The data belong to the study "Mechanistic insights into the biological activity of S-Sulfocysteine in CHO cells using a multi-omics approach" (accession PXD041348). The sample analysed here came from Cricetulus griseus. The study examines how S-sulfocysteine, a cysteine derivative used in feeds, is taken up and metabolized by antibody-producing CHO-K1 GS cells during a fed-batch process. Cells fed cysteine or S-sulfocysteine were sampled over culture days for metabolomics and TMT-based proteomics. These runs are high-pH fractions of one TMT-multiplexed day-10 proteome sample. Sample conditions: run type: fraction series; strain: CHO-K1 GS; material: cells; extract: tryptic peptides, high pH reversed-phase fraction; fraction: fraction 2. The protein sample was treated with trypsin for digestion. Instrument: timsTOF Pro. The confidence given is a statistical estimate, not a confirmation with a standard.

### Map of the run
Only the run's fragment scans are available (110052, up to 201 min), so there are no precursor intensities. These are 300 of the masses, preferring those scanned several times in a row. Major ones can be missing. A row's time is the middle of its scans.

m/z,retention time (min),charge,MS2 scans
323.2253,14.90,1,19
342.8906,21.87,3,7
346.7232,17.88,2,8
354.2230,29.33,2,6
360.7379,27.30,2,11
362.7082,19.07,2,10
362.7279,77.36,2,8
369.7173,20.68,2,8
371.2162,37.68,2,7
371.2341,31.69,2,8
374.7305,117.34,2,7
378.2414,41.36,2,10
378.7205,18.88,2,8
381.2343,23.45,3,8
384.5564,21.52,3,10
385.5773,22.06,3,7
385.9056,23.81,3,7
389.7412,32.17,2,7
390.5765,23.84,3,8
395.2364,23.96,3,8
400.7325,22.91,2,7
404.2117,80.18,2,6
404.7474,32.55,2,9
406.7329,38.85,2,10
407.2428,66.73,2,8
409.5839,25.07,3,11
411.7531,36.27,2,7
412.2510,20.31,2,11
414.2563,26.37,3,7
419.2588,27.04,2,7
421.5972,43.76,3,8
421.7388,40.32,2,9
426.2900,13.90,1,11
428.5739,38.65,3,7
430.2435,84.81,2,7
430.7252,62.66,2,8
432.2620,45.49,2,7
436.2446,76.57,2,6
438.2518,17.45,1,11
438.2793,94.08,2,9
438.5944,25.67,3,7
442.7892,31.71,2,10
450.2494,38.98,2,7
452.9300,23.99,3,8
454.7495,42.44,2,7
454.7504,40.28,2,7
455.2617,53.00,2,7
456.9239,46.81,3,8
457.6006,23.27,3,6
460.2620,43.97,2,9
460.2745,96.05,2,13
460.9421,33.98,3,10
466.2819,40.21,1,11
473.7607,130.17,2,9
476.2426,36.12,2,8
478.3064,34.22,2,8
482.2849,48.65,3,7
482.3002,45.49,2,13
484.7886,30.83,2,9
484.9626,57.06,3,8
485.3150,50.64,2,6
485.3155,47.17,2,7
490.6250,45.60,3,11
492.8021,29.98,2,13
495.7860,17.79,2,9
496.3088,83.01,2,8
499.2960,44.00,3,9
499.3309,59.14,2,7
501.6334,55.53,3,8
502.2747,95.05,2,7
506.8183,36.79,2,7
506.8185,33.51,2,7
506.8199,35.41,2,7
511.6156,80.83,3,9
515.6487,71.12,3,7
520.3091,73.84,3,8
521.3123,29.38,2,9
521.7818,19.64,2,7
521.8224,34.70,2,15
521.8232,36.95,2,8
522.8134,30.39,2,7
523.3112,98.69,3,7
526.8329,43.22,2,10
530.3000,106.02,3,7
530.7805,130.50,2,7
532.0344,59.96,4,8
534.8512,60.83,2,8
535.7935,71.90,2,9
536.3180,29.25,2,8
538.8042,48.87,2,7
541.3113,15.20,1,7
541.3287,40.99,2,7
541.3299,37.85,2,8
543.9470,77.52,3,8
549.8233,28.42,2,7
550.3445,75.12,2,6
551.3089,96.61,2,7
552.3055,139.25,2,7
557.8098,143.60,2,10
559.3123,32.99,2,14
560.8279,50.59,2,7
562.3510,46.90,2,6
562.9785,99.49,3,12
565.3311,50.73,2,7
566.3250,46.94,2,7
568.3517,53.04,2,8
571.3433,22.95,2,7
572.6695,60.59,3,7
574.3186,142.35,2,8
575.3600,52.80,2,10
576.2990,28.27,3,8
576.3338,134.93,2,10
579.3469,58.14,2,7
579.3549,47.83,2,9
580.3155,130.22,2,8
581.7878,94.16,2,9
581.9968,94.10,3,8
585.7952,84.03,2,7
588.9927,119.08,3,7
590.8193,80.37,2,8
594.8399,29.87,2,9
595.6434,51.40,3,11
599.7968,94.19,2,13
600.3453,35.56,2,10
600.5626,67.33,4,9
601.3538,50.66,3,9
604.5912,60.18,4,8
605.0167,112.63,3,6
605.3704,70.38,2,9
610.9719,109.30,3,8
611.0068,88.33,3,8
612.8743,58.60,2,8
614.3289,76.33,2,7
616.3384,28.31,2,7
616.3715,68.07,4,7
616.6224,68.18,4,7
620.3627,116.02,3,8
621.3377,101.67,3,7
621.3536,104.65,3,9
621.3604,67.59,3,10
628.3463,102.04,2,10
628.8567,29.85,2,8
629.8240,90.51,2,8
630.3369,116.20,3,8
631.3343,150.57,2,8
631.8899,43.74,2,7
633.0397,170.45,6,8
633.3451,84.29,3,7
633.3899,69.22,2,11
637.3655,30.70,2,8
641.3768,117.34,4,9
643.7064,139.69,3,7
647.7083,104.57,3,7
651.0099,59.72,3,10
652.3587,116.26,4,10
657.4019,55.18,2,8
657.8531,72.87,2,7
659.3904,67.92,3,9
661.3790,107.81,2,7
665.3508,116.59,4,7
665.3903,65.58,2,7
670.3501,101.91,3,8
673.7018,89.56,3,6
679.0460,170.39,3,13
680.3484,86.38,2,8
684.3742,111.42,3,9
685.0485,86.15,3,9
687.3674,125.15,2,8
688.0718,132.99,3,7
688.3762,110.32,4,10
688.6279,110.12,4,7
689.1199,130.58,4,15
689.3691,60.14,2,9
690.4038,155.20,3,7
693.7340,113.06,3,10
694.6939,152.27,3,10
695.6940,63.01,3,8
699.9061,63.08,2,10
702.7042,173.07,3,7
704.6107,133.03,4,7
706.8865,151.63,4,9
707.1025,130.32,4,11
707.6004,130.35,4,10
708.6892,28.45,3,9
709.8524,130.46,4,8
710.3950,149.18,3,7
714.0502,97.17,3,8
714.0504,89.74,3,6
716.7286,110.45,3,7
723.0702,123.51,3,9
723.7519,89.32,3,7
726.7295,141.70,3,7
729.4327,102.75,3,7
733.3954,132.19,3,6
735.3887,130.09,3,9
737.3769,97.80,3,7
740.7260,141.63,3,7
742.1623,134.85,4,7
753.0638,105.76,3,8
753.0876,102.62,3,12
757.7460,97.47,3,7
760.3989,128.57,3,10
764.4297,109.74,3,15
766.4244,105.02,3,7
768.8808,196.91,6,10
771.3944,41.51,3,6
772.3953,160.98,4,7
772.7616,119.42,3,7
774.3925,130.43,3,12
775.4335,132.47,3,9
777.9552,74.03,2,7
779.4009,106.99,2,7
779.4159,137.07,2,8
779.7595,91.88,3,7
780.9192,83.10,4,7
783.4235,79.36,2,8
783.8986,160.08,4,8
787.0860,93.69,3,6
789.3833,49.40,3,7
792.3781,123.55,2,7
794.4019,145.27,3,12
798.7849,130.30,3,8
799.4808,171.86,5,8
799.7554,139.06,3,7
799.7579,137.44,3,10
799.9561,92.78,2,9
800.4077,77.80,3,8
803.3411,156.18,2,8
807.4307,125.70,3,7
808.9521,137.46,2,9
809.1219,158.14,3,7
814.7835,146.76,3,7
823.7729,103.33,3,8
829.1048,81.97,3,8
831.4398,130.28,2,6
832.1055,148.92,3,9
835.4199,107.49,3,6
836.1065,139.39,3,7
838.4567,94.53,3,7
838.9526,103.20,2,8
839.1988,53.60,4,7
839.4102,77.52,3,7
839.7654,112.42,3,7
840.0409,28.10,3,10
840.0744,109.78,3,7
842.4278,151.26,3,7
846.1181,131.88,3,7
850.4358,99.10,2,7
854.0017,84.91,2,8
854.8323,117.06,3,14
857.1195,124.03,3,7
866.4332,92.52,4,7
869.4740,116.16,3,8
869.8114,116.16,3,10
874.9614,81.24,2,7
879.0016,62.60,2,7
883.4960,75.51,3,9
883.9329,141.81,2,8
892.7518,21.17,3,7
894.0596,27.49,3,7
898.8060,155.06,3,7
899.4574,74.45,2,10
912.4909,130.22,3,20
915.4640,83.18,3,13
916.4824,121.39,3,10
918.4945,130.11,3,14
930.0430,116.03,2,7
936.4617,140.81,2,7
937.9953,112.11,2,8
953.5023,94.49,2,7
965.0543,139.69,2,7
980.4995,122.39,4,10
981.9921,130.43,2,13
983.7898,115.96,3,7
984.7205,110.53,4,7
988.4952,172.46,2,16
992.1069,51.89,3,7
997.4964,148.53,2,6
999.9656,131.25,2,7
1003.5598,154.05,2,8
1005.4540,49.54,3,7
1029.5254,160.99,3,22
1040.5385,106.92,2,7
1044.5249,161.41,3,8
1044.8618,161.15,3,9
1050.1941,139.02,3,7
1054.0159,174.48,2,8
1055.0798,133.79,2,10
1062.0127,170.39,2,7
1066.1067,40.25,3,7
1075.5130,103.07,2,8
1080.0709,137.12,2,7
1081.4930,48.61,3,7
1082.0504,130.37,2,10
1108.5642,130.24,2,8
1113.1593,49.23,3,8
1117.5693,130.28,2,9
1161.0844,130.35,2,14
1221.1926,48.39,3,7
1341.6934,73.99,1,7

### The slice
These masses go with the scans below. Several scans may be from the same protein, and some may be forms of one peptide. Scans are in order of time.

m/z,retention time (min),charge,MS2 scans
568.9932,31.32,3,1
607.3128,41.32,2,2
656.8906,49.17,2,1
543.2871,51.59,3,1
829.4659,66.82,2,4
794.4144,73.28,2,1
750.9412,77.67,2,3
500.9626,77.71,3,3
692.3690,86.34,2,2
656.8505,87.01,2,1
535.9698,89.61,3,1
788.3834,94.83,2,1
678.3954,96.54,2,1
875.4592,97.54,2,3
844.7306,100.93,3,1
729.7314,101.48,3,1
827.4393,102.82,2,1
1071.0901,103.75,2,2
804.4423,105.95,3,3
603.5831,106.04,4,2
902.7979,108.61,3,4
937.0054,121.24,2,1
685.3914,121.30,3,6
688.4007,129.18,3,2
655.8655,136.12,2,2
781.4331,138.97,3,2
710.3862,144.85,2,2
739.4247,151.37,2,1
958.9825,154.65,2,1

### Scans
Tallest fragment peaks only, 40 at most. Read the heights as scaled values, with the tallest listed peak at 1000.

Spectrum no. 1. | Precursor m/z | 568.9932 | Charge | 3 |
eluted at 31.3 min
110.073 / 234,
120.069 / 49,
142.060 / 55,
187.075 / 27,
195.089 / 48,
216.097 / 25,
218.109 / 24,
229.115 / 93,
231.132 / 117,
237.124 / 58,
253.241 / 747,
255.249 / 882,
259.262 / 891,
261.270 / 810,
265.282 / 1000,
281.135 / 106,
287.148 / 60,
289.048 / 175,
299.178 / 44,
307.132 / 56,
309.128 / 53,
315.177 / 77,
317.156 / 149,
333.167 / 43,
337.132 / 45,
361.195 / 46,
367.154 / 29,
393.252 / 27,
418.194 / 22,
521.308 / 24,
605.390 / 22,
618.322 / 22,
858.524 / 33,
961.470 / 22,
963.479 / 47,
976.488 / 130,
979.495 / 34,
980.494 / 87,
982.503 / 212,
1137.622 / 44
First choice: none found

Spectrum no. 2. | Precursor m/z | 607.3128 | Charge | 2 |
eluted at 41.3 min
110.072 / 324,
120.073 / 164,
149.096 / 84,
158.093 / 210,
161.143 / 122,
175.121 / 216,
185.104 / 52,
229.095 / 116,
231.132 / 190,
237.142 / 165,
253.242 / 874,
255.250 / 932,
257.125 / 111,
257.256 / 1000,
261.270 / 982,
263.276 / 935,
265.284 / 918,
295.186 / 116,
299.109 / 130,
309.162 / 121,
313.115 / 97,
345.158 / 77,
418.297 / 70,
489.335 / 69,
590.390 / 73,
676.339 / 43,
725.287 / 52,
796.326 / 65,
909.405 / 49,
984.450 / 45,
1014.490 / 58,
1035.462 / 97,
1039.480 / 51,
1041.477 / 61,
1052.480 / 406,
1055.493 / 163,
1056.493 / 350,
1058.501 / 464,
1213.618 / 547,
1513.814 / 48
First choice: (+304.21)-LATC(+57.02)SSDR
Posterior probability: 90%
From: Protein SEC13 homolog (Sec13, G3GX44)
Matched peaks: y1-NH3 at 158.093, y1 at 175.121, b1 at 418.297, b2 at 489.335, b3 at 590.390, y6 at 725.287, y7 at 796.326, prec at 1213.618

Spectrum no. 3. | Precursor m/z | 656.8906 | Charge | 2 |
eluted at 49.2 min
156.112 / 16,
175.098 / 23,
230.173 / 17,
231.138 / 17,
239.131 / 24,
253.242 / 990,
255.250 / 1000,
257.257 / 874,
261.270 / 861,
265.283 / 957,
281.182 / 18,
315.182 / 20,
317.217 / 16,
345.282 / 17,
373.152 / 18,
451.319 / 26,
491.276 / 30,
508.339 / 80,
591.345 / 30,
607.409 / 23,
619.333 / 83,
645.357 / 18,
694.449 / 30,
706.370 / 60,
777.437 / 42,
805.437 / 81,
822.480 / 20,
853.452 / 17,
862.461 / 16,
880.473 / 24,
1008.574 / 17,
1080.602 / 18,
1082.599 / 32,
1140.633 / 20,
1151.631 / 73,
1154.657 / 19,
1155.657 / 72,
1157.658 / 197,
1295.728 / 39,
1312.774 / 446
First choice: (+304.21)-GEQSVGK(+304.21)
Posterior probability: 80%
From: Ras-related protein Rab-6A (Rab6a, A0A8C2MG78), if the peptide is right
Matched peaks: y1 at 451.319, b2 at 491.276, y2 at 508.339, a3 at 591.345, y3 at 607.409, b3 at 619.333, y4 at 694.449, b4 at 706.370, a5 at 777.437, b5 at 805.437, b6 at 862.461, prec at 1312.774

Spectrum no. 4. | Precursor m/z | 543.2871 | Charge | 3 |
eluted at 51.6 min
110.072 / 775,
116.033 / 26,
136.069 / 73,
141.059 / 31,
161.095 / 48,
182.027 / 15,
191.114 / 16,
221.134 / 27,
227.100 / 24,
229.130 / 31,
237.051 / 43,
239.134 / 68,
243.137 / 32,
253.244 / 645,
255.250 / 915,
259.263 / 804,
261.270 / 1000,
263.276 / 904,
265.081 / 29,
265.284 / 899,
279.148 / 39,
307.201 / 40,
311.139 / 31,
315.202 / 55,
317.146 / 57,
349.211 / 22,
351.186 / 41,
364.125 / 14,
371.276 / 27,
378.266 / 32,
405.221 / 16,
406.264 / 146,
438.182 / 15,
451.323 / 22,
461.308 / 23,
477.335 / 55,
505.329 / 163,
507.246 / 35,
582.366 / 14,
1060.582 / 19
First choice: (+304.21)-TVHDEC(+57.02)MK(+304.21)
Posterior probability: 95%
From: Diacylglycerol kinase (Dgke, A0A3L7GL93)
Matched peaks: imm. H at 110.072, a1 at 378.266, b1 at 406.264, y1 at 451.323, a2 at 477.335, b2 at 505.329, y2 at 582.366

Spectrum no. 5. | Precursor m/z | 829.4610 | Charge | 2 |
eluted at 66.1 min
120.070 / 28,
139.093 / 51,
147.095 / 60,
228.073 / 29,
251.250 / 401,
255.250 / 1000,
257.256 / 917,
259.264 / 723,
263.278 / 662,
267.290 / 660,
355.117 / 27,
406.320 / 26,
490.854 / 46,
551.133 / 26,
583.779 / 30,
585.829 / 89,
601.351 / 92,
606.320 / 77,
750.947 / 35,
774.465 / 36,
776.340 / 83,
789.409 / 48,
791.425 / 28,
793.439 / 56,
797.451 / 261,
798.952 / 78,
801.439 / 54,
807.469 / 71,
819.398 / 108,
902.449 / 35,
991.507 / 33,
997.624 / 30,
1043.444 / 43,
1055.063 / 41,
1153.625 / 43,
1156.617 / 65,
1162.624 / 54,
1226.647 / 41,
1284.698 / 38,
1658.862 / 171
First choice: no peptide assigned

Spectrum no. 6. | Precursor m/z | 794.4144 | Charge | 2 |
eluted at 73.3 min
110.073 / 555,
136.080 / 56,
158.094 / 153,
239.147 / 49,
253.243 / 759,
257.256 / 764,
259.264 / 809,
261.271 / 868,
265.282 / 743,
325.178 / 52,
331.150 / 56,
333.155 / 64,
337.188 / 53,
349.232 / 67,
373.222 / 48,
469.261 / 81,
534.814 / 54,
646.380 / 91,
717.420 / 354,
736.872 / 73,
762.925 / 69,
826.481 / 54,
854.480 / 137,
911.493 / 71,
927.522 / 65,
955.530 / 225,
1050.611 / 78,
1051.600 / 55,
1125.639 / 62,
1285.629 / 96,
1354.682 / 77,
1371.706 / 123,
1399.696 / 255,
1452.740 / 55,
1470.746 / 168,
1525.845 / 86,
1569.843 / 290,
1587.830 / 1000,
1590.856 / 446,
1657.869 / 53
First choice: (+304.21)-INNAHTIGC(+57.02)NAV
Posterior probability: 99%
From: Protein SEC13 homolog (Sec13, G3GX44)
Matched peaks: imm. H at 110.073, b6-H2O(2+) at 469.261, b7(2+) at 534.814, b3 at 646.380, b4 at 717.420, a5 at 826.481, b5 at 854.480, b6 at 955.530, b7-H2O at 1050.611, b7-NH3 at 1051.600, b8 at 1125.639, a10 at 1371.706, b10 at 1399.696, b11-H2O at 1452.740, b11 at 1470.746, prec at 1587.830

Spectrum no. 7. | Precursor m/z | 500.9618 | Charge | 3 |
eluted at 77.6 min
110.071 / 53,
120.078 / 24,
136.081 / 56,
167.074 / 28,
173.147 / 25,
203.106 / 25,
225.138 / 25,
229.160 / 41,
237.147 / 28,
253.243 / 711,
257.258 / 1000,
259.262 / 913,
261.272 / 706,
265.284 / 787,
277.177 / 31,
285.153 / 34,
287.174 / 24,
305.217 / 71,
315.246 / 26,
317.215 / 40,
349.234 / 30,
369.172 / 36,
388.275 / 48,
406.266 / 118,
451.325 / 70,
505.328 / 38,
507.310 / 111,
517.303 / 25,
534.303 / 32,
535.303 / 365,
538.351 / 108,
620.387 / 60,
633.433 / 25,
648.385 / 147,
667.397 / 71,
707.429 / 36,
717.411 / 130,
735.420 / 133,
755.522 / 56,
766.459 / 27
First choice: (+304.21)-TEISVESK(+304.21)
Posterior probability: 99%
From: Toll-like receptor 9 (Tlr9, A0A9J7GWG6)
Matched peaks: b1 at 406.266, y1 at 451.325, a2 at 507.310, b2-H2O at 517.303, b2 at 535.303, y2 at 538.351, a3 at 620.387, b3 at 648.385, y3 at 667.397, a4 at 707.429, b4-H2O at 717.411, b4 at 735.420, y4 at 766.459

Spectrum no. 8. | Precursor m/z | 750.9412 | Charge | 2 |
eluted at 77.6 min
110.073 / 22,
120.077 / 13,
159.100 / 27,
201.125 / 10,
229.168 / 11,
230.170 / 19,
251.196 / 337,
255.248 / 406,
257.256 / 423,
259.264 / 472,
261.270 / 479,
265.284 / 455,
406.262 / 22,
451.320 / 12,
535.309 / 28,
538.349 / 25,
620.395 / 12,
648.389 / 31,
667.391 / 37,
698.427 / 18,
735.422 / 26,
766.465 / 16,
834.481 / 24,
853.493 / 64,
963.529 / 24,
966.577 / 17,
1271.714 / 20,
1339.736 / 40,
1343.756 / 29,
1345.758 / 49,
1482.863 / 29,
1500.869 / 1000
The same neutral mass as scan 7, in a different charge state and at about the same time. Recurring here: scan 7's b1, b2, b3, b4, y1, y2, y3 and y4.
First choice: (+304.21)-TEISVESK(+304.21)
Posterior probability: 90%
From: Toll-like receptor 9 (Tlr9, A0A9J7GWG6)
Matched peaks: b1 at 406.262, y1 at 451.320, b2 at 535.309, y2 at 538.349, a3 at 620.395, b3 at 648.389, y3 at 667.391, b4 at 735.422, y4 at 766.465, b5 at 834.481, y5 at 853.493, b6 at 963.529, y6 at 966.577, prec at 1500.869

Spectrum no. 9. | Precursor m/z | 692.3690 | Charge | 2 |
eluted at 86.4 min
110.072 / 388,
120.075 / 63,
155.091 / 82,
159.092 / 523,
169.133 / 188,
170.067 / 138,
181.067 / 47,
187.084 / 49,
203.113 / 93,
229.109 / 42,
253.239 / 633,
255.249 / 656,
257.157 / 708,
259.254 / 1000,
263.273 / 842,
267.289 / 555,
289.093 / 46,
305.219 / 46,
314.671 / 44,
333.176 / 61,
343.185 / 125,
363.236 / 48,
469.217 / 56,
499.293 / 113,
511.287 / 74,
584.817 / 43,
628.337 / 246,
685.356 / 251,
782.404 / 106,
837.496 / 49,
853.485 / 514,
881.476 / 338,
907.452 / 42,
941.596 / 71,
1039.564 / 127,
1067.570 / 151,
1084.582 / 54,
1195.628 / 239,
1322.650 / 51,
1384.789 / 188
First choice: (+304.21)-GHEGPVWQVA
Posterior probability: 99%
From: Protein SEC13 homolog (Sec13, G3GX44)
Matched peaks: imm. H at 110.072, imm. W at 159.092, b2 at 499.293, b3 at 628.337, b4 at 685.356, b5 at 782.404, a6 at 853.485, b6 at 881.476, a7 at 1039.564, b7 at 1067.570, b8 at 1195.628

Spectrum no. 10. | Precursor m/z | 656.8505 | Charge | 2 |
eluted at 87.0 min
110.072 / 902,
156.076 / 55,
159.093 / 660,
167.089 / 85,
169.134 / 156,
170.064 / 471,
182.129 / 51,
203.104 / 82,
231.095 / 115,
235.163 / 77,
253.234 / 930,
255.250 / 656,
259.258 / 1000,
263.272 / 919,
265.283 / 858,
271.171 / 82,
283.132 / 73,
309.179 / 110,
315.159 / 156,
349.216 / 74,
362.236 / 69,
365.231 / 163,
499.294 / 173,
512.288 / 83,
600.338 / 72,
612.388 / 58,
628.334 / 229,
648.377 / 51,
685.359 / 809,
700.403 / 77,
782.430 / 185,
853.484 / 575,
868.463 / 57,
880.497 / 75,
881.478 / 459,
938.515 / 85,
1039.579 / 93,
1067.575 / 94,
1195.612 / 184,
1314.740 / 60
Compared with scan 9, this peptide measures about 71.04 Da lighter. The peaks in common include that scan's b2, b3, b4, b6 and b8.
First choice: (+304.21)-GHEGPVWQV
Posterior probability: 98%
From: Protein SEC13 homolog (Sec13, G3GX44)
Matched peaks: imm. H at 110.072, imm. W at 159.093, b1 at 362.236, b2 at 499.294, a3 at 600.338, b3 at 628.334, b4 at 685.359, a6 at 853.484, b6 at 881.478, b8 at 1195.612

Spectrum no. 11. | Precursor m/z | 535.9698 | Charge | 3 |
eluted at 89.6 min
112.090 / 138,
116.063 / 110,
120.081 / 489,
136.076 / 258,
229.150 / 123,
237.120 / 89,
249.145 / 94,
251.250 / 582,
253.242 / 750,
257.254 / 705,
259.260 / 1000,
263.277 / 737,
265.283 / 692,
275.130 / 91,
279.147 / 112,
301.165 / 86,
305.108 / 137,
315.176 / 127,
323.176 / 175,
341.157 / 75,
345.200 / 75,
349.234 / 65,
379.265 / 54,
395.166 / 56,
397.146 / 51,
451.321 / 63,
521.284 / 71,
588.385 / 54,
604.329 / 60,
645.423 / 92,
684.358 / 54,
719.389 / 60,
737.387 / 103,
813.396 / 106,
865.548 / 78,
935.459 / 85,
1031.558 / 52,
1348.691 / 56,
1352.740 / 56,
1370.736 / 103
First choice: (+304.21)-TDYEALASK(+304.21)
Posterior probability: 30%
From: Diacylglycerol kinase (Dgke, A0A3L7GL93), if the peptide is right
Matched peaks: imm. Y at 136.076, y1 at 451.321, b2 at 521.284, b3 at 684.358, b4 at 813.396

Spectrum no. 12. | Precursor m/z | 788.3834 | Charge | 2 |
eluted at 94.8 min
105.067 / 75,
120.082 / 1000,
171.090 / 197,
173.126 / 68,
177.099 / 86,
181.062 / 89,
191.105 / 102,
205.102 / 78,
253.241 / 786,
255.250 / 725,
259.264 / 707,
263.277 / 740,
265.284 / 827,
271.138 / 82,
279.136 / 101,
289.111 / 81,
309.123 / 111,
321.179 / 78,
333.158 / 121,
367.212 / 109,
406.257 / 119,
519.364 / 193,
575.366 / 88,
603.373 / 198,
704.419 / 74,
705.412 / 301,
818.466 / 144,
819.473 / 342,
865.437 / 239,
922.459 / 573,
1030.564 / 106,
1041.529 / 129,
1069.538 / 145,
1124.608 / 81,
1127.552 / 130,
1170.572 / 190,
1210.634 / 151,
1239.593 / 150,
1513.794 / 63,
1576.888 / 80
First choice: (+304.21)-TLGEC(+57.02)GFTSQTA
Posterior probability: 99%
From: Elongin-B (Elob, A0A8C2MCD5)
Matched peaks: imm. F at 120.082, y2 at 191.105, b1 at 406.257, b4 at 705.412, b5 at 865.437, b6 at 922.459, a7 at 1041.529, b7 at 1069.538, b8 at 1170.572, b9-H2O at 1239.593

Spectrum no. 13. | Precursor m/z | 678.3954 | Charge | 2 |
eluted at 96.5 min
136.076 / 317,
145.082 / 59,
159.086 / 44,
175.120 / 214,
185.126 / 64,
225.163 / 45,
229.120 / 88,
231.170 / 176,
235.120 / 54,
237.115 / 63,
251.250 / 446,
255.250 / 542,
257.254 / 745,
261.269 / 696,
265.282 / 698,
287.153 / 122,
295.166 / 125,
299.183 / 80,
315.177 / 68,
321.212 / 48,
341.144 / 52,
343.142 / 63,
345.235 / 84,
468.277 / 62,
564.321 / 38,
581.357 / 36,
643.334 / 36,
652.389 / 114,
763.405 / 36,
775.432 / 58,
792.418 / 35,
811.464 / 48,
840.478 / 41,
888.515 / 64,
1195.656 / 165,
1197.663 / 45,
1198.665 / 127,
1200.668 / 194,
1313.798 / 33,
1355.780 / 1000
First choice: (+304.21)-YIASTVELR
Posterior probability: 90%
From: Dolichyl-diphosphooligosaccharide--protein glycosyltransferase subunit 2 (Rpn2, A0A9J7G620)
Matched peaks: imm. Y at 136.076, y1 at 175.120, b1 at 468.277, b2 at 581.357, b3 at 652.389, y7 at 775.432, b5 at 840.478, y8 at 888.515, prec at 1355.780

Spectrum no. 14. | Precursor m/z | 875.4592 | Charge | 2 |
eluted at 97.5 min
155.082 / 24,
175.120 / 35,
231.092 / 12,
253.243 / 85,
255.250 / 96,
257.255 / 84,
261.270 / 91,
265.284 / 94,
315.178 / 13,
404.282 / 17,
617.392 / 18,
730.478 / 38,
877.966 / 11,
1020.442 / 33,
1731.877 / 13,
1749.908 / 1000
First choice: (+304.21)-VAAALPGMESTQDR
Posterior probability: 90%
From: Ras-related protein Rab-6A (Rab6a, A0A8C2MG78)
Matched peaks: y1 at 175.120, b1 at 404.282, b4 at 617.392, b5 at 730.478, y9 at 1020.442, prec at 1749.908

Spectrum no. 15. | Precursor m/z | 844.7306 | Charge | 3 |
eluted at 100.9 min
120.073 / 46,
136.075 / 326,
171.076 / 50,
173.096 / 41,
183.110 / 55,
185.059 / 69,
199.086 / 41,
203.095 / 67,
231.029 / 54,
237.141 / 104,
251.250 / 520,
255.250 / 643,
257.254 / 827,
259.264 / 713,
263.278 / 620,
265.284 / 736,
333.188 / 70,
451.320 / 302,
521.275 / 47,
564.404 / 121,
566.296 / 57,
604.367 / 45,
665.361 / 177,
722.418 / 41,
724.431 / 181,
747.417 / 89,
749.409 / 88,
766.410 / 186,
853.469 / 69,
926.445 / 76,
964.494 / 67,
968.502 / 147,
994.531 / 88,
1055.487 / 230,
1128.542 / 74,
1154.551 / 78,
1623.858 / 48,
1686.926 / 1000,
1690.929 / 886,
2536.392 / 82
First choice: (+304.21)-TC(+57.02)VTC(+57.02)EVSYC(+57.02)DEC(+57.02)LK(+304.21)
Posterior probability: 99%
From: E3 ubiquitin-protein ligase Midline-1 (Mid1, G3HV95)
Matched peaks: imm. Y at 136.075, y1 at 451.320, y2 at 564.404, b2 at 566.296, b3 at 665.361, y3 at 724.431, b4 at 766.410, y4 at 853.469, b5 at 926.445, y5 at 968.502, b6 at 1055.487, y6 at 1128.542, b7 at 1154.551

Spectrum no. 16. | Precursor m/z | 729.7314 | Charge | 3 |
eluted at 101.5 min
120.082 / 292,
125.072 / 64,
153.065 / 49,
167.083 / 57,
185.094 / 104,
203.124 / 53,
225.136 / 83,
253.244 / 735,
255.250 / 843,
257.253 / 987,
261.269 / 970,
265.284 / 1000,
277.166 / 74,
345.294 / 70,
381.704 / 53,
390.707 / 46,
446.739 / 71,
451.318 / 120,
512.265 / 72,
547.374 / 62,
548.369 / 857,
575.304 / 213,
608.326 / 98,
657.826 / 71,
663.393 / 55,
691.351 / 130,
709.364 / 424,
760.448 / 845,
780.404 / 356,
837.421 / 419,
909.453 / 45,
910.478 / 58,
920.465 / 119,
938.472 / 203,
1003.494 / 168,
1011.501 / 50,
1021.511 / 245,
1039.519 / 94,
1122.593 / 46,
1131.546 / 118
First choice: (+304.21)-SESTAGTTQFIPDPK(+304.21)
Posterior probability: 99%
From: MICOS complex subunit (Apool, A0A9J7GKX8)
Matched peaks: imm. F at 120.082, y1 at 451.318, y2 at 548.369, y3 at 663.393, b4-H2O at 691.351, b4 at 709.364, y4 at 760.448, b5 at 780.404, b6 at 837.421, a7 at 910.478, b7-H2O at 920.465, b7 at 938.472, b8-H2O at 1021.511, b8 at 1039.519

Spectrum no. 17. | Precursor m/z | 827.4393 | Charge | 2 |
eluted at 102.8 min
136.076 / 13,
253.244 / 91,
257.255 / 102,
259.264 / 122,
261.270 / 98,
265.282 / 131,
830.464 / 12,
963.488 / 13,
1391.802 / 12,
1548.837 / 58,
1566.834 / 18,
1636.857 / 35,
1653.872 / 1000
First choice: (+304.21)-ASLDRPFTNLES
Posterior probability: 60%
From: Dolichyl-diphosphooligosaccharide--protein glycosyltransferase subunit 2 (Rpn2, A0A9J7G620), if the peptide is right
Matched peaks: b5-NH3 at 830.464, y8 at 963.488, b11 at 1548.837, prec at 1653.872

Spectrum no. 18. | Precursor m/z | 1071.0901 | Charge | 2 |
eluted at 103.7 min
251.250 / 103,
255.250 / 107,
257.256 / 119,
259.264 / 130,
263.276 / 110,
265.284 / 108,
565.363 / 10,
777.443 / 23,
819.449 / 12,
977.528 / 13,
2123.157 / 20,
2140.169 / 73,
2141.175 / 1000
First choice: (+304.21)-TGQEVVFVAEPDNK(+304.21)
Posterior probability: 90%
From: Dolichyl-diphosphooligosaccharide--protein glycosyltransferase subunit 2 (Rpn2, A0A9J7G620)
Matched peaks: y2 at 565.363, y4 at 777.443, b5 at 819.449, y6 at 977.528, prec at 2141.175

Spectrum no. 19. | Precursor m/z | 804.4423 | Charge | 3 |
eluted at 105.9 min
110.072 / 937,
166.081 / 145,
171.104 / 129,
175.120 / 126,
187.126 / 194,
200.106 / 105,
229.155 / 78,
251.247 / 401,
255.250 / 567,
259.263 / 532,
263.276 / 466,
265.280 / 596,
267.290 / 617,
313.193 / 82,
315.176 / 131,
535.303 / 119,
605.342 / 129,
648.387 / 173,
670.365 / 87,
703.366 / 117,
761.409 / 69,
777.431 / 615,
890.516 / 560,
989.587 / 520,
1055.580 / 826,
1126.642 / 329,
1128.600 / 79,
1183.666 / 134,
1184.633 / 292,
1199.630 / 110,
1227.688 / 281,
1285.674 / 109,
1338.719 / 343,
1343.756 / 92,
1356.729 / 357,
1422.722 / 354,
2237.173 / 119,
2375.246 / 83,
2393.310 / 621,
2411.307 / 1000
First choice: (+304.21)-ETIELVHTEPTSVAQLPSR
Posterior probability: 99%
From: Toll-like receptor 9 (Tlr9, A0A9J7GWG6)
Matched peaks: imm. H at 110.072, y1 at 175.120, b2 at 535.303, b8-H2O(2+) at 605.342, b3 at 648.387, y13-NH3(2+) at 703.366, y14(2+) at 761.409, b4 at 777.431, b5 at 890.516, b6 at 989.587, y10 at 1055.580, b7 at 1126.642, y11 at 1184.633, b8 at 1227.688, y12 at 1285.674, b9-H2O at 1338.719, b9 at 1356.729, y13 at 1422.722, b18 at 2237.173, prec at 2411.307

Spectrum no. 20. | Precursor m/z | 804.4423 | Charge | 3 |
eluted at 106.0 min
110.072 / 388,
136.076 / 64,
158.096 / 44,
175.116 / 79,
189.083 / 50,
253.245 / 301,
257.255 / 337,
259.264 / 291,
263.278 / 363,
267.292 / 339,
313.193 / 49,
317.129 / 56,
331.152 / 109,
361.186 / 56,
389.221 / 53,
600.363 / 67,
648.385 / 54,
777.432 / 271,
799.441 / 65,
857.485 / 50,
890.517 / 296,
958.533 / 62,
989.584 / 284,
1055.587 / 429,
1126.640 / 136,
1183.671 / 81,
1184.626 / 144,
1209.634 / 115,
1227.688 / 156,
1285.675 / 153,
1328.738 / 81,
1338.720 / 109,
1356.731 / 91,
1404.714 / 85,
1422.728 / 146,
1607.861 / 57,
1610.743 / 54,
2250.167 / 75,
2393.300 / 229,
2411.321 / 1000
The same precursor as scan 19 and at about the same time. Recurring here: scan 19's b7, b8, b9, y1, y10, y11, y12 and y13.
First choice: (+304.21)-ETIELVHTEPTSVAQLPSR
Posterior probability: 99%
From: Toll-like receptor 9 (Tlr9, A0A9J7GWG6)
Matched peaks: imm. H at 110.072, y1 at 175.116, b3 at 648.385, b4 at 777.432, y8 at 857.485, b5 at 890.517, y9 at 958.533, b6 at 989.584, y10 at 1055.587, b7 at 1126.640, y11 at 1184.626, b8 at 1227.688, y12 at 1285.675, a9 at 1328.738, b9-H2O at 1338.720, b9 at 1356.731, y13-H2O at 1404.714, y13 at 1422.728, prec at 2411.321

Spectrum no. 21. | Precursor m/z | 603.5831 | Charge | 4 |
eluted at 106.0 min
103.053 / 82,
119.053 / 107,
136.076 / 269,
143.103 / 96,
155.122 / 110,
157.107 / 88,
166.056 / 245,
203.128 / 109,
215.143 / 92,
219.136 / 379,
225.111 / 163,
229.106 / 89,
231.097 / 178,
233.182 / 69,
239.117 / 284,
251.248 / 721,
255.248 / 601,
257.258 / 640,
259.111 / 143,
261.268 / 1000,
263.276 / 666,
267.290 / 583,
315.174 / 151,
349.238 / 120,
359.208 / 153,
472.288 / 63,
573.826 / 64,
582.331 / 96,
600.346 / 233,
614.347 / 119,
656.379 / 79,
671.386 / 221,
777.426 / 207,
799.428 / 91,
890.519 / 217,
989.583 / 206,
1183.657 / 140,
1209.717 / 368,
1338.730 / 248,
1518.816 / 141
The same neutral mass as scan 19, at another charge and at about the same time. Recurring here: scan 19's b4, b5 and b6.
First choice: (+304.21)-ETIELVHTEPTSVAQLPSR
Posterior probability: 90%
From: Toll-like receptor 9 (Tlr9, A0A9J7GWG6)
Matched peaks: y1-H2O at 157.107, y3 at 359.208, y4 at 472.288, y5-H2O at 582.331, y5 at 600.346, b8(2+) at 614.347, y6 at 671.386, b4 at 777.426, b5 at 890.519, b6 at 989.583, b9-H2O at 1338.730

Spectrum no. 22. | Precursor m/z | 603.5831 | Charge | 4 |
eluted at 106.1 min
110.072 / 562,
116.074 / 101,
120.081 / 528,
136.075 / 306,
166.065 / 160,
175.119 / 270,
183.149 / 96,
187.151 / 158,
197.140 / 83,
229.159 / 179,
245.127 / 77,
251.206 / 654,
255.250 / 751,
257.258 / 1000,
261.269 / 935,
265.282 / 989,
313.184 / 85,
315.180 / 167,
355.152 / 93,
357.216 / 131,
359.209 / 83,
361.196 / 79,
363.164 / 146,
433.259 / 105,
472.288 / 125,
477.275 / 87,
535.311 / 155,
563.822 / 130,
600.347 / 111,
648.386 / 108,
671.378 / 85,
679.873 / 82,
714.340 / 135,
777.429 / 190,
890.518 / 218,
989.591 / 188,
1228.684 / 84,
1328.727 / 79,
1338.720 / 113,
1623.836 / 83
The same precursor as scan 21 and at about the same time. Recurring here: that scan's b4, b5, b6, y3, y4, y5 and y6.
First choice: (+304.21)-ETIELVHTEPTSVAQLPSR
Posterior probability: 99%
From: Toll-like receptor 9 (Tlr9, A0A9J7GWG6)
Matched peaks: imm. H at 110.072, y1 at 175.119, y2-NH3 at 245.127, y3 at 359.209, y4 at 472.288, b2 at 535.311, b7(2+) at 563.822, y5 at 600.347, b3 at 648.386, y6 at 671.378, b4 at 777.429, b5 at 890.518, b6 at 989.591, b9-H2O at 1338.720, b12-H2O at 1623.836

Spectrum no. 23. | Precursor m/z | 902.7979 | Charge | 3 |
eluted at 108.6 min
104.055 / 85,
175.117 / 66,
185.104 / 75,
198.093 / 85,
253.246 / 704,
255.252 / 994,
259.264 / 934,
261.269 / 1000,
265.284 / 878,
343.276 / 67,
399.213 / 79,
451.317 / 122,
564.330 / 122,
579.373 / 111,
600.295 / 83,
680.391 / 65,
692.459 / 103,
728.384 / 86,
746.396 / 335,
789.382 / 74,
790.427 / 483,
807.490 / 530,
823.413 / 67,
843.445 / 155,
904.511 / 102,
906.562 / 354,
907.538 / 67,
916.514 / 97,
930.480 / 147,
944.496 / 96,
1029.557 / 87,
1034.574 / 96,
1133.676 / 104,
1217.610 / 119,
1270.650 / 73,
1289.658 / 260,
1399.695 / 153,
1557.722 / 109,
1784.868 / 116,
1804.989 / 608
First choice: (+304.21)-ASTPEIMATTPDGTVSYDNK(+304.21)
Posterior probability: 90%
From: FRY microtubule binding protein (Fry, A0A8C2LWP3)
Matched peaks: imm. M at 104.055, y1 at 451.317, b3 at 564.330, y3 at 680.391, b5 at 790.427, y4 at 843.445, y5 at 930.480, y6 at 1029.557, b10-H2O at 1289.658, y10 at 1399.695

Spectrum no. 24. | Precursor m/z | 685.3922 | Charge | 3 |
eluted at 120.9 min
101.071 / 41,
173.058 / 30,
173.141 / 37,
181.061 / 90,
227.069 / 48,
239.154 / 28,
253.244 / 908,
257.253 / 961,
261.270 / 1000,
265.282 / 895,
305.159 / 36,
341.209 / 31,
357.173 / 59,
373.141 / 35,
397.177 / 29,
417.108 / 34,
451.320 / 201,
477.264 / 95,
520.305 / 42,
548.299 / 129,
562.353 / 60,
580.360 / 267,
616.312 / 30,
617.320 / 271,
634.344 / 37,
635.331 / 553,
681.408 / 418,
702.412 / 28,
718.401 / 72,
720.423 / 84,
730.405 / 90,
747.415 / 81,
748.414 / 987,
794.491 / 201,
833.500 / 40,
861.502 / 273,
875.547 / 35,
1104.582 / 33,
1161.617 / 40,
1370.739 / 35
First choice: (+304.21)-GDASLLQDGVLTEK(+304.21)
Posterior probability: 99%
From: PHD finger protein 12 (Phf12, A0A8C2QDW6)
Matched peaks: imm. Q at 101.071, y3(2+) at 341.209, y1 at 451.320, b2 at 477.264, a3 at 520.305, b3 at 548.299, y2-H2O at 562.353, y2 at 580.360, b4-H2O at 617.320, b4 at 635.331, y3 at 681.408, a5 at 720.423, b5-H2O at 730.405, b5 at 748.414, y4 at 794.491, a6 at 833.500, b6 at 861.502, y5-H2O at 875.547, b8 at 1104.582, b9 at 1161.617

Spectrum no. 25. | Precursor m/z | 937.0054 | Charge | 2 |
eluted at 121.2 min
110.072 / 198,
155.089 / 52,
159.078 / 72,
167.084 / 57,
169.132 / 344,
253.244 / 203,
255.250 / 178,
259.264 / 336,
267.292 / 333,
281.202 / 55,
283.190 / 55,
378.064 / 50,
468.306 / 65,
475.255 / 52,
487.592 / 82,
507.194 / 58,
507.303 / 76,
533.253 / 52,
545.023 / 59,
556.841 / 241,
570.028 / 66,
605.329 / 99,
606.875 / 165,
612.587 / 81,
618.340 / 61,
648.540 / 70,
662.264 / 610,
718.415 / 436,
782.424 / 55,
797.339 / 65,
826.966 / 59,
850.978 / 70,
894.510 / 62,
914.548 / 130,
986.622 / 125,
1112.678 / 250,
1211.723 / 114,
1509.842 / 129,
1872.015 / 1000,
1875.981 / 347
First choice: (+304.21)-YHIPVVVVPEGSASD
Posterior probability: 80%
From: Dolichyl-diphosphooligosaccharide--protein glycosyltransferase subunit 2 (Rpn2, A0A9J7G620), if the peptide is right
Matched peaks: imm. H at 110.072, b7(2+) at 556.841, b2 at 605.329, y7 at 662.264, b3 at 718.415, b13(2+) at 826.966, b5 at 914.548, b7 at 1112.678, b8 at 1211.723

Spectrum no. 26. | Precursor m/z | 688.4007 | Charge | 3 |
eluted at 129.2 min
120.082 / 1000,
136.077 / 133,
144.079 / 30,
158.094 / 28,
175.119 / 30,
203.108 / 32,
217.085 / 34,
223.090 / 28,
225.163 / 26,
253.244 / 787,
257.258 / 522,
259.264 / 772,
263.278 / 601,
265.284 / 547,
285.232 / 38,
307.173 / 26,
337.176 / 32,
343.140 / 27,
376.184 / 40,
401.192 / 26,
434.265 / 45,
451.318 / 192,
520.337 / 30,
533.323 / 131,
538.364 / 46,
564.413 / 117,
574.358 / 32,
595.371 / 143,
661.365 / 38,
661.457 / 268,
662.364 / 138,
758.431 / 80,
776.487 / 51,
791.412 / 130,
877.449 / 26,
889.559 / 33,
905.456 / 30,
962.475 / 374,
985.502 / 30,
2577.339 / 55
First choice: (+304.21)-EVEENGIVLDPLK(+304.21)
Posterior probability: 99%
From: Ceramide transfer protein (CERT1, Q6VVX2)
Matched peaks: b1 at 434.265, y1 at 451.318, b2 at 533.323, y2 at 564.413, y3 at 661.457, b3 at 662.364, y4 at 776.487, b4 at 791.412, y5 at 889.559, b5 at 905.456, b6 at 962.475

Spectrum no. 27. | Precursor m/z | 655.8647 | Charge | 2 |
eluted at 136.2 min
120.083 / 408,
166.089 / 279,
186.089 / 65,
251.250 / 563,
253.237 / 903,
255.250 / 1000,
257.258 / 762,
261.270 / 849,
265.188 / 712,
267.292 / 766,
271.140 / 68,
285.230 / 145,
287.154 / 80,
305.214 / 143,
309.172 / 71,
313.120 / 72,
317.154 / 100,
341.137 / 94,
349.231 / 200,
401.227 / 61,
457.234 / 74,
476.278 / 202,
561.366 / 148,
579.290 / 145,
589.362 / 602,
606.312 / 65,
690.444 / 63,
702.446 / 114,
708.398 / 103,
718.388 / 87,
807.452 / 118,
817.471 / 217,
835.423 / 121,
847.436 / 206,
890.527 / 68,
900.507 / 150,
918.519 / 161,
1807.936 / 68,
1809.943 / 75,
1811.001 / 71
First choice: (+304.21)-NGIIDTVQF
Posterior probability: 99%
From: MICOS complex subunit (Apool, A0A9J7GKX8)
Matched peaks: imm. F at 120.083, cleaved tag at 305.214, b2 at 476.278, a3 at 561.366, b3 at 589.362, b4 at 702.446, b5 at 817.471, a6 at 890.527, b6-H2O at 900.507, b6 at 918.519

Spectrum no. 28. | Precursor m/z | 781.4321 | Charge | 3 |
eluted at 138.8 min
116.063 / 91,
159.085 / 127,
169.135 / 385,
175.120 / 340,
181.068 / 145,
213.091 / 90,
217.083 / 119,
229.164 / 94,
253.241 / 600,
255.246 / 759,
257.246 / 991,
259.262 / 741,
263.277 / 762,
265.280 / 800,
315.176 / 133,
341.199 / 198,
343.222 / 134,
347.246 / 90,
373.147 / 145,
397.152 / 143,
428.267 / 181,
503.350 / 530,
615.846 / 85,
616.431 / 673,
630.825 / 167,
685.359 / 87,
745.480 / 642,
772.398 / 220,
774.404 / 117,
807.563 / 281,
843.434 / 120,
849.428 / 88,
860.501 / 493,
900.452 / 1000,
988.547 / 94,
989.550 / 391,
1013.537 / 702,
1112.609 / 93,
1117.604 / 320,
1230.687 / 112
First choice: (+304.21)-VVIEDEQLVLGASQEPVGR
Posterior probability: 99%
From: Toll-like receptor 9 (Tlr9, A0A9J7GWG6)
Matched peaks: y1 at 175.120, y4 at 428.267, b2 at 503.350, b3 at 616.431, y6 at 685.359, b4 at 745.480, y7 at 772.398, y8 at 843.434, b5 at 860.501, y9 at 900.452, b6 at 989.550, y10 at 1013.537, y11 at 1112.609, b7 at 1117.604, b8 at 1230.687

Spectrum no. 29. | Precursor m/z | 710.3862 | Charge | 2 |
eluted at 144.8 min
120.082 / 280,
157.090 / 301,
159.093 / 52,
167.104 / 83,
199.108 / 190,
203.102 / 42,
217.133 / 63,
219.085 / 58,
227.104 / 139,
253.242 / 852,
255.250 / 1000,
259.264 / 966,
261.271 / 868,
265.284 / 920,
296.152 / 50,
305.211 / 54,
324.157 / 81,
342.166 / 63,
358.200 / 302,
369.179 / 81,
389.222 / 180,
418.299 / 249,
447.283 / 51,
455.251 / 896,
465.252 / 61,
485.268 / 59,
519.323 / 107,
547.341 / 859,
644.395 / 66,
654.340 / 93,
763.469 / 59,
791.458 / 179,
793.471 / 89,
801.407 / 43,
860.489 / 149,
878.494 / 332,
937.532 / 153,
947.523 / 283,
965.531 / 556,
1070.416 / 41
First choice: (+304.21)-IEPFSSPPEL
Posterior probability: 99%
From: Elongin-B (Elob, A0A8C2MCD5)
Matched peaks: imm. F at 120.082, PPE internal at 324.157, y3 at 358.200, SSPP internal at 369.179, b1 at 418.299, y4 at 455.251, b2 at 547.341, b3 at 644.395, a4 at 763.469, b4 at 791.458, b5-H2O at 860.489, b5 at 878.494, a6 at 937.532, b6-H2O at 947.523, b6 at 965.531

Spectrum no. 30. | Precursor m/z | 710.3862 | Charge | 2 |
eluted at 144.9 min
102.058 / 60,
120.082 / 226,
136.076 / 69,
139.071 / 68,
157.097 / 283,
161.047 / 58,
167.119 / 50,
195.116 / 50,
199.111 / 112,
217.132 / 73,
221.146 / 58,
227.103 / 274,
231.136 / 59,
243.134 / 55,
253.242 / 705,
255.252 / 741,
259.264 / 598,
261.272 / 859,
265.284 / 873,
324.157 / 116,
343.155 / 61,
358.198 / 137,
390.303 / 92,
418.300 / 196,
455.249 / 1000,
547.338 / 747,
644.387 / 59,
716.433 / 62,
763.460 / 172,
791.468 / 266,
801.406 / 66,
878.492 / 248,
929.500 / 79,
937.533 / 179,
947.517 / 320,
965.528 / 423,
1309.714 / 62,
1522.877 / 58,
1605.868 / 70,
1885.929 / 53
The same precursor as scan 29 and at about the same time. The peaks in common include scan 29's b1, b2, b3, b4, b5, b6, y3 and y4.
First choice: (+304.21)-IEPFSSPPEL
Posterior probability: 99%
From: Elongin-B (Elob, A0A8C2MCD5)
Matched peaks: imm. F at 120.082, y2-H2O at 243.134, PPE internal at 324.157, y3 at 358.198, a1 at 390.303, b1 at 418.300, y4 at 455.249, b2 at 547.338, b3 at 644.387, b4 at 791.468, b5 at 878.492, a6 at 937.533, b6-H2O at 947.517, b6 at 965.528

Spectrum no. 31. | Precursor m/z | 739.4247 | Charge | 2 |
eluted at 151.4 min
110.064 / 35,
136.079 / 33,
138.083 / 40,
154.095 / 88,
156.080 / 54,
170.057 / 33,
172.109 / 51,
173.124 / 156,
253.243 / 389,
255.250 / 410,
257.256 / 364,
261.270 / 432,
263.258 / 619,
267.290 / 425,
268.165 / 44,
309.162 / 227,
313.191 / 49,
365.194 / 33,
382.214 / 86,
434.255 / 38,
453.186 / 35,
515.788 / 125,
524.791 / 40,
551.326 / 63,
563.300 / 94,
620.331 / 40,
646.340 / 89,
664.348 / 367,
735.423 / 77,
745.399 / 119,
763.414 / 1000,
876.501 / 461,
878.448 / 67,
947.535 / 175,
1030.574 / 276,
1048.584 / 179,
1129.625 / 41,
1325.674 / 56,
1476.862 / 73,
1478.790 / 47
First choice: (+304.21)-EETVLATVQAL
Posterior probability: 99%
From: Dolichyl-diphosphooligosaccharide--protein glycosyltransferase subunit 2 (Rpn2, A0A9J7G620)
Matched peaks: b1 at 434.255, b2 at 563.300, b3-H2O at 646.340, b3 at 664.348, a4 at 735.423, b4-H2O at 745.399, b4 at 763.414, b5 at 876.501, b6 at 947.535, b7-H2O at 1030.574, b7 at 1048.584

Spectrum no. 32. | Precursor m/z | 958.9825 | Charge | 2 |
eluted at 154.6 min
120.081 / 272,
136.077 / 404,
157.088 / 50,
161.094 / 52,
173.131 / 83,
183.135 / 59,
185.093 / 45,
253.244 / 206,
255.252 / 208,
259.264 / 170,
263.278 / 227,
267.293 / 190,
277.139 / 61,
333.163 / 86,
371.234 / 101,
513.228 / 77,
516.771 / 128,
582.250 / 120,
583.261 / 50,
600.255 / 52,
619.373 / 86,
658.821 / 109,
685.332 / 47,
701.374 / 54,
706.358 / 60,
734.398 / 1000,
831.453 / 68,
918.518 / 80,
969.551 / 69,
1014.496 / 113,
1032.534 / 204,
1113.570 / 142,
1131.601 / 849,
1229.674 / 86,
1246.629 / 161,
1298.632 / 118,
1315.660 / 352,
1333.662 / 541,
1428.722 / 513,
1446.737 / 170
First choice: (+304.21)-SNLDPSNVDSLFYAA
Posterior probability: 99%
From: Dolichyl-diphosphooligosaccharide--protein glycosyltransferase subunit 2 (Rpn2, A0A9J7G620)
Matched peaks: imm. F at 120.081, imm. Y at 136.077, y2 at 161.094, PS internal at 185.093, b3 at 619.373, b4 at 734.398, b5 at 831.453, b7 at 1032.534, b8-H2O at 1113.570, b8 at 1131.601, b9 at 1246.629, b10-H2O at 1315.660, b10 at 1333.662, b11-H2O at 1428.722, b11 at 1446.737

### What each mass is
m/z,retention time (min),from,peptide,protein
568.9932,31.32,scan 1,not assigned,-
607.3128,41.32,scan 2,(+304.21)-LATC(+57.02)SSDR,Sec13
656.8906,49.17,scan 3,(+304.21)-GEQSVGK(+304.21) (uncertain),"Rab6a, if the peptide is right"
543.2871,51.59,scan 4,(+304.21)-TVHDEC(+57.02)MK(+304.21),Dgke
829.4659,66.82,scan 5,not assigned,-
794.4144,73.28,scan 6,(+304.21)-INNAHTIGC(+57.02)NAV,Sec13
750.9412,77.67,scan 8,(+304.21)-TEISVESK(+304.21),Tlr9
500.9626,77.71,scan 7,(+304.21)-TEISVESK(+304.21),Tlr9
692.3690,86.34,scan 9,(+304.21)-GHEGPVWQVA,Sec13
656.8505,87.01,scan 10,(+304.21)-GHEGPVWQV,Sec13
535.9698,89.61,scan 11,(+304.21)-TDYEALASK(+304.21) (only a guess),"Dgke, if the peptide is right"
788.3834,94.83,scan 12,(+304.21)-TLGEC(+57.02)GFTSQTA,Elob
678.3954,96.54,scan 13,(+304.21)-YIASTVELR,Rpn2
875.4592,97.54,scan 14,(+304.21)-VAAALPGMESTQDR,Rab6a
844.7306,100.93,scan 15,(+304.21)-TC(+57.02)VTC(+57.02)EVSYC(+57.02)DEC(+57.02)LK(+304.21),Mid1
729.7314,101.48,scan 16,(+304.21)-SESTAGTTQFIPDPK(+304.21),Apool
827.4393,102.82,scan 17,(+304.21)-ASLDRPFTNLES (uncertain),"Rpn2, if the peptide is right"
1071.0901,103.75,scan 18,(+304.21)-TGQEVVFVAEPDNK(+304.21),Rpn2
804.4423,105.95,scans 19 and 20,(+304.21)-ETIELVHTEPTSVAQLPSR,Tlr9
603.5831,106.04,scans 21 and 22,(+304.21)-ETIELVHTEPTSVAQLPSR,Tlr9
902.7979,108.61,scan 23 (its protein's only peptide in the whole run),(+304.21)-ASTPEIMATTPDGTVSYDNK(+304.21),Fry (rests on one peptide)
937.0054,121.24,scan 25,(+304.21)-YHIPVVVVPEGSASD (uncertain),"Rpn2, if the peptide is right"
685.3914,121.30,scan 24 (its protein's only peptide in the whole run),(+304.21)-GDASLLQDGVLTEK(+304.21),Phf12 (rests on one peptide)
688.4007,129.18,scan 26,(+304.21)-EVEENGIVLDPLK(+304.21),CERT1
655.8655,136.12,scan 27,(+304.21)-NGIIDTVQF,Apool
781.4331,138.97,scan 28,(+304.21)-VVIEDEQLVLGASQEPVGR,Tlr9
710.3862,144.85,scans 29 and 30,(+304.21)-IEPFSSPPEL,Elob
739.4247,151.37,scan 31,(+304.21)-EETVLATVQAL,Rpn2
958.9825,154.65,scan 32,(+304.21)-SNLDPSNVDSLFYAA,Rpn2

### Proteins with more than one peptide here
- Scans 2, 6, 9 and 10: 4 peptides of Protein SEC13 homolog (Sec13, G3GX44). These scans cover residues 28-35, 55-64 and 145-156 of its 322 residues.
- Scans 7, 8, 19, 20, 21, 22 and 28: 3 peptides of Toll-like receptor 9 (Tlr9, A0A9J7GWG6). These scans cover residues 30-48, 164-171 and 210-228 of its 1324 residues.
- Scans 12, 29 and 30: 2 peptides of Elongin-B (Elob, A0A8C2MCD5). These scans cover residues 56-67 and 90-99 of its 118 residues.
- Scans 13, 18, 31 and 32: 4 peptides of Dolichyl-diphosphooligosaccharide--protein glycosyltransferase subunit 2 (Rpn2, A0A9J7G620). These scans cover residues 77-91, 155-165, 359-367 and 444-457 of its 660 residues. Scans 17 and 25 may belong here too.
- Scans 16 and 27: 2 peptides of MICOS complex subunit (Apool, A0A9J7GKX8). These scans cover residues 100-108 and 244-258 of its 277 residues.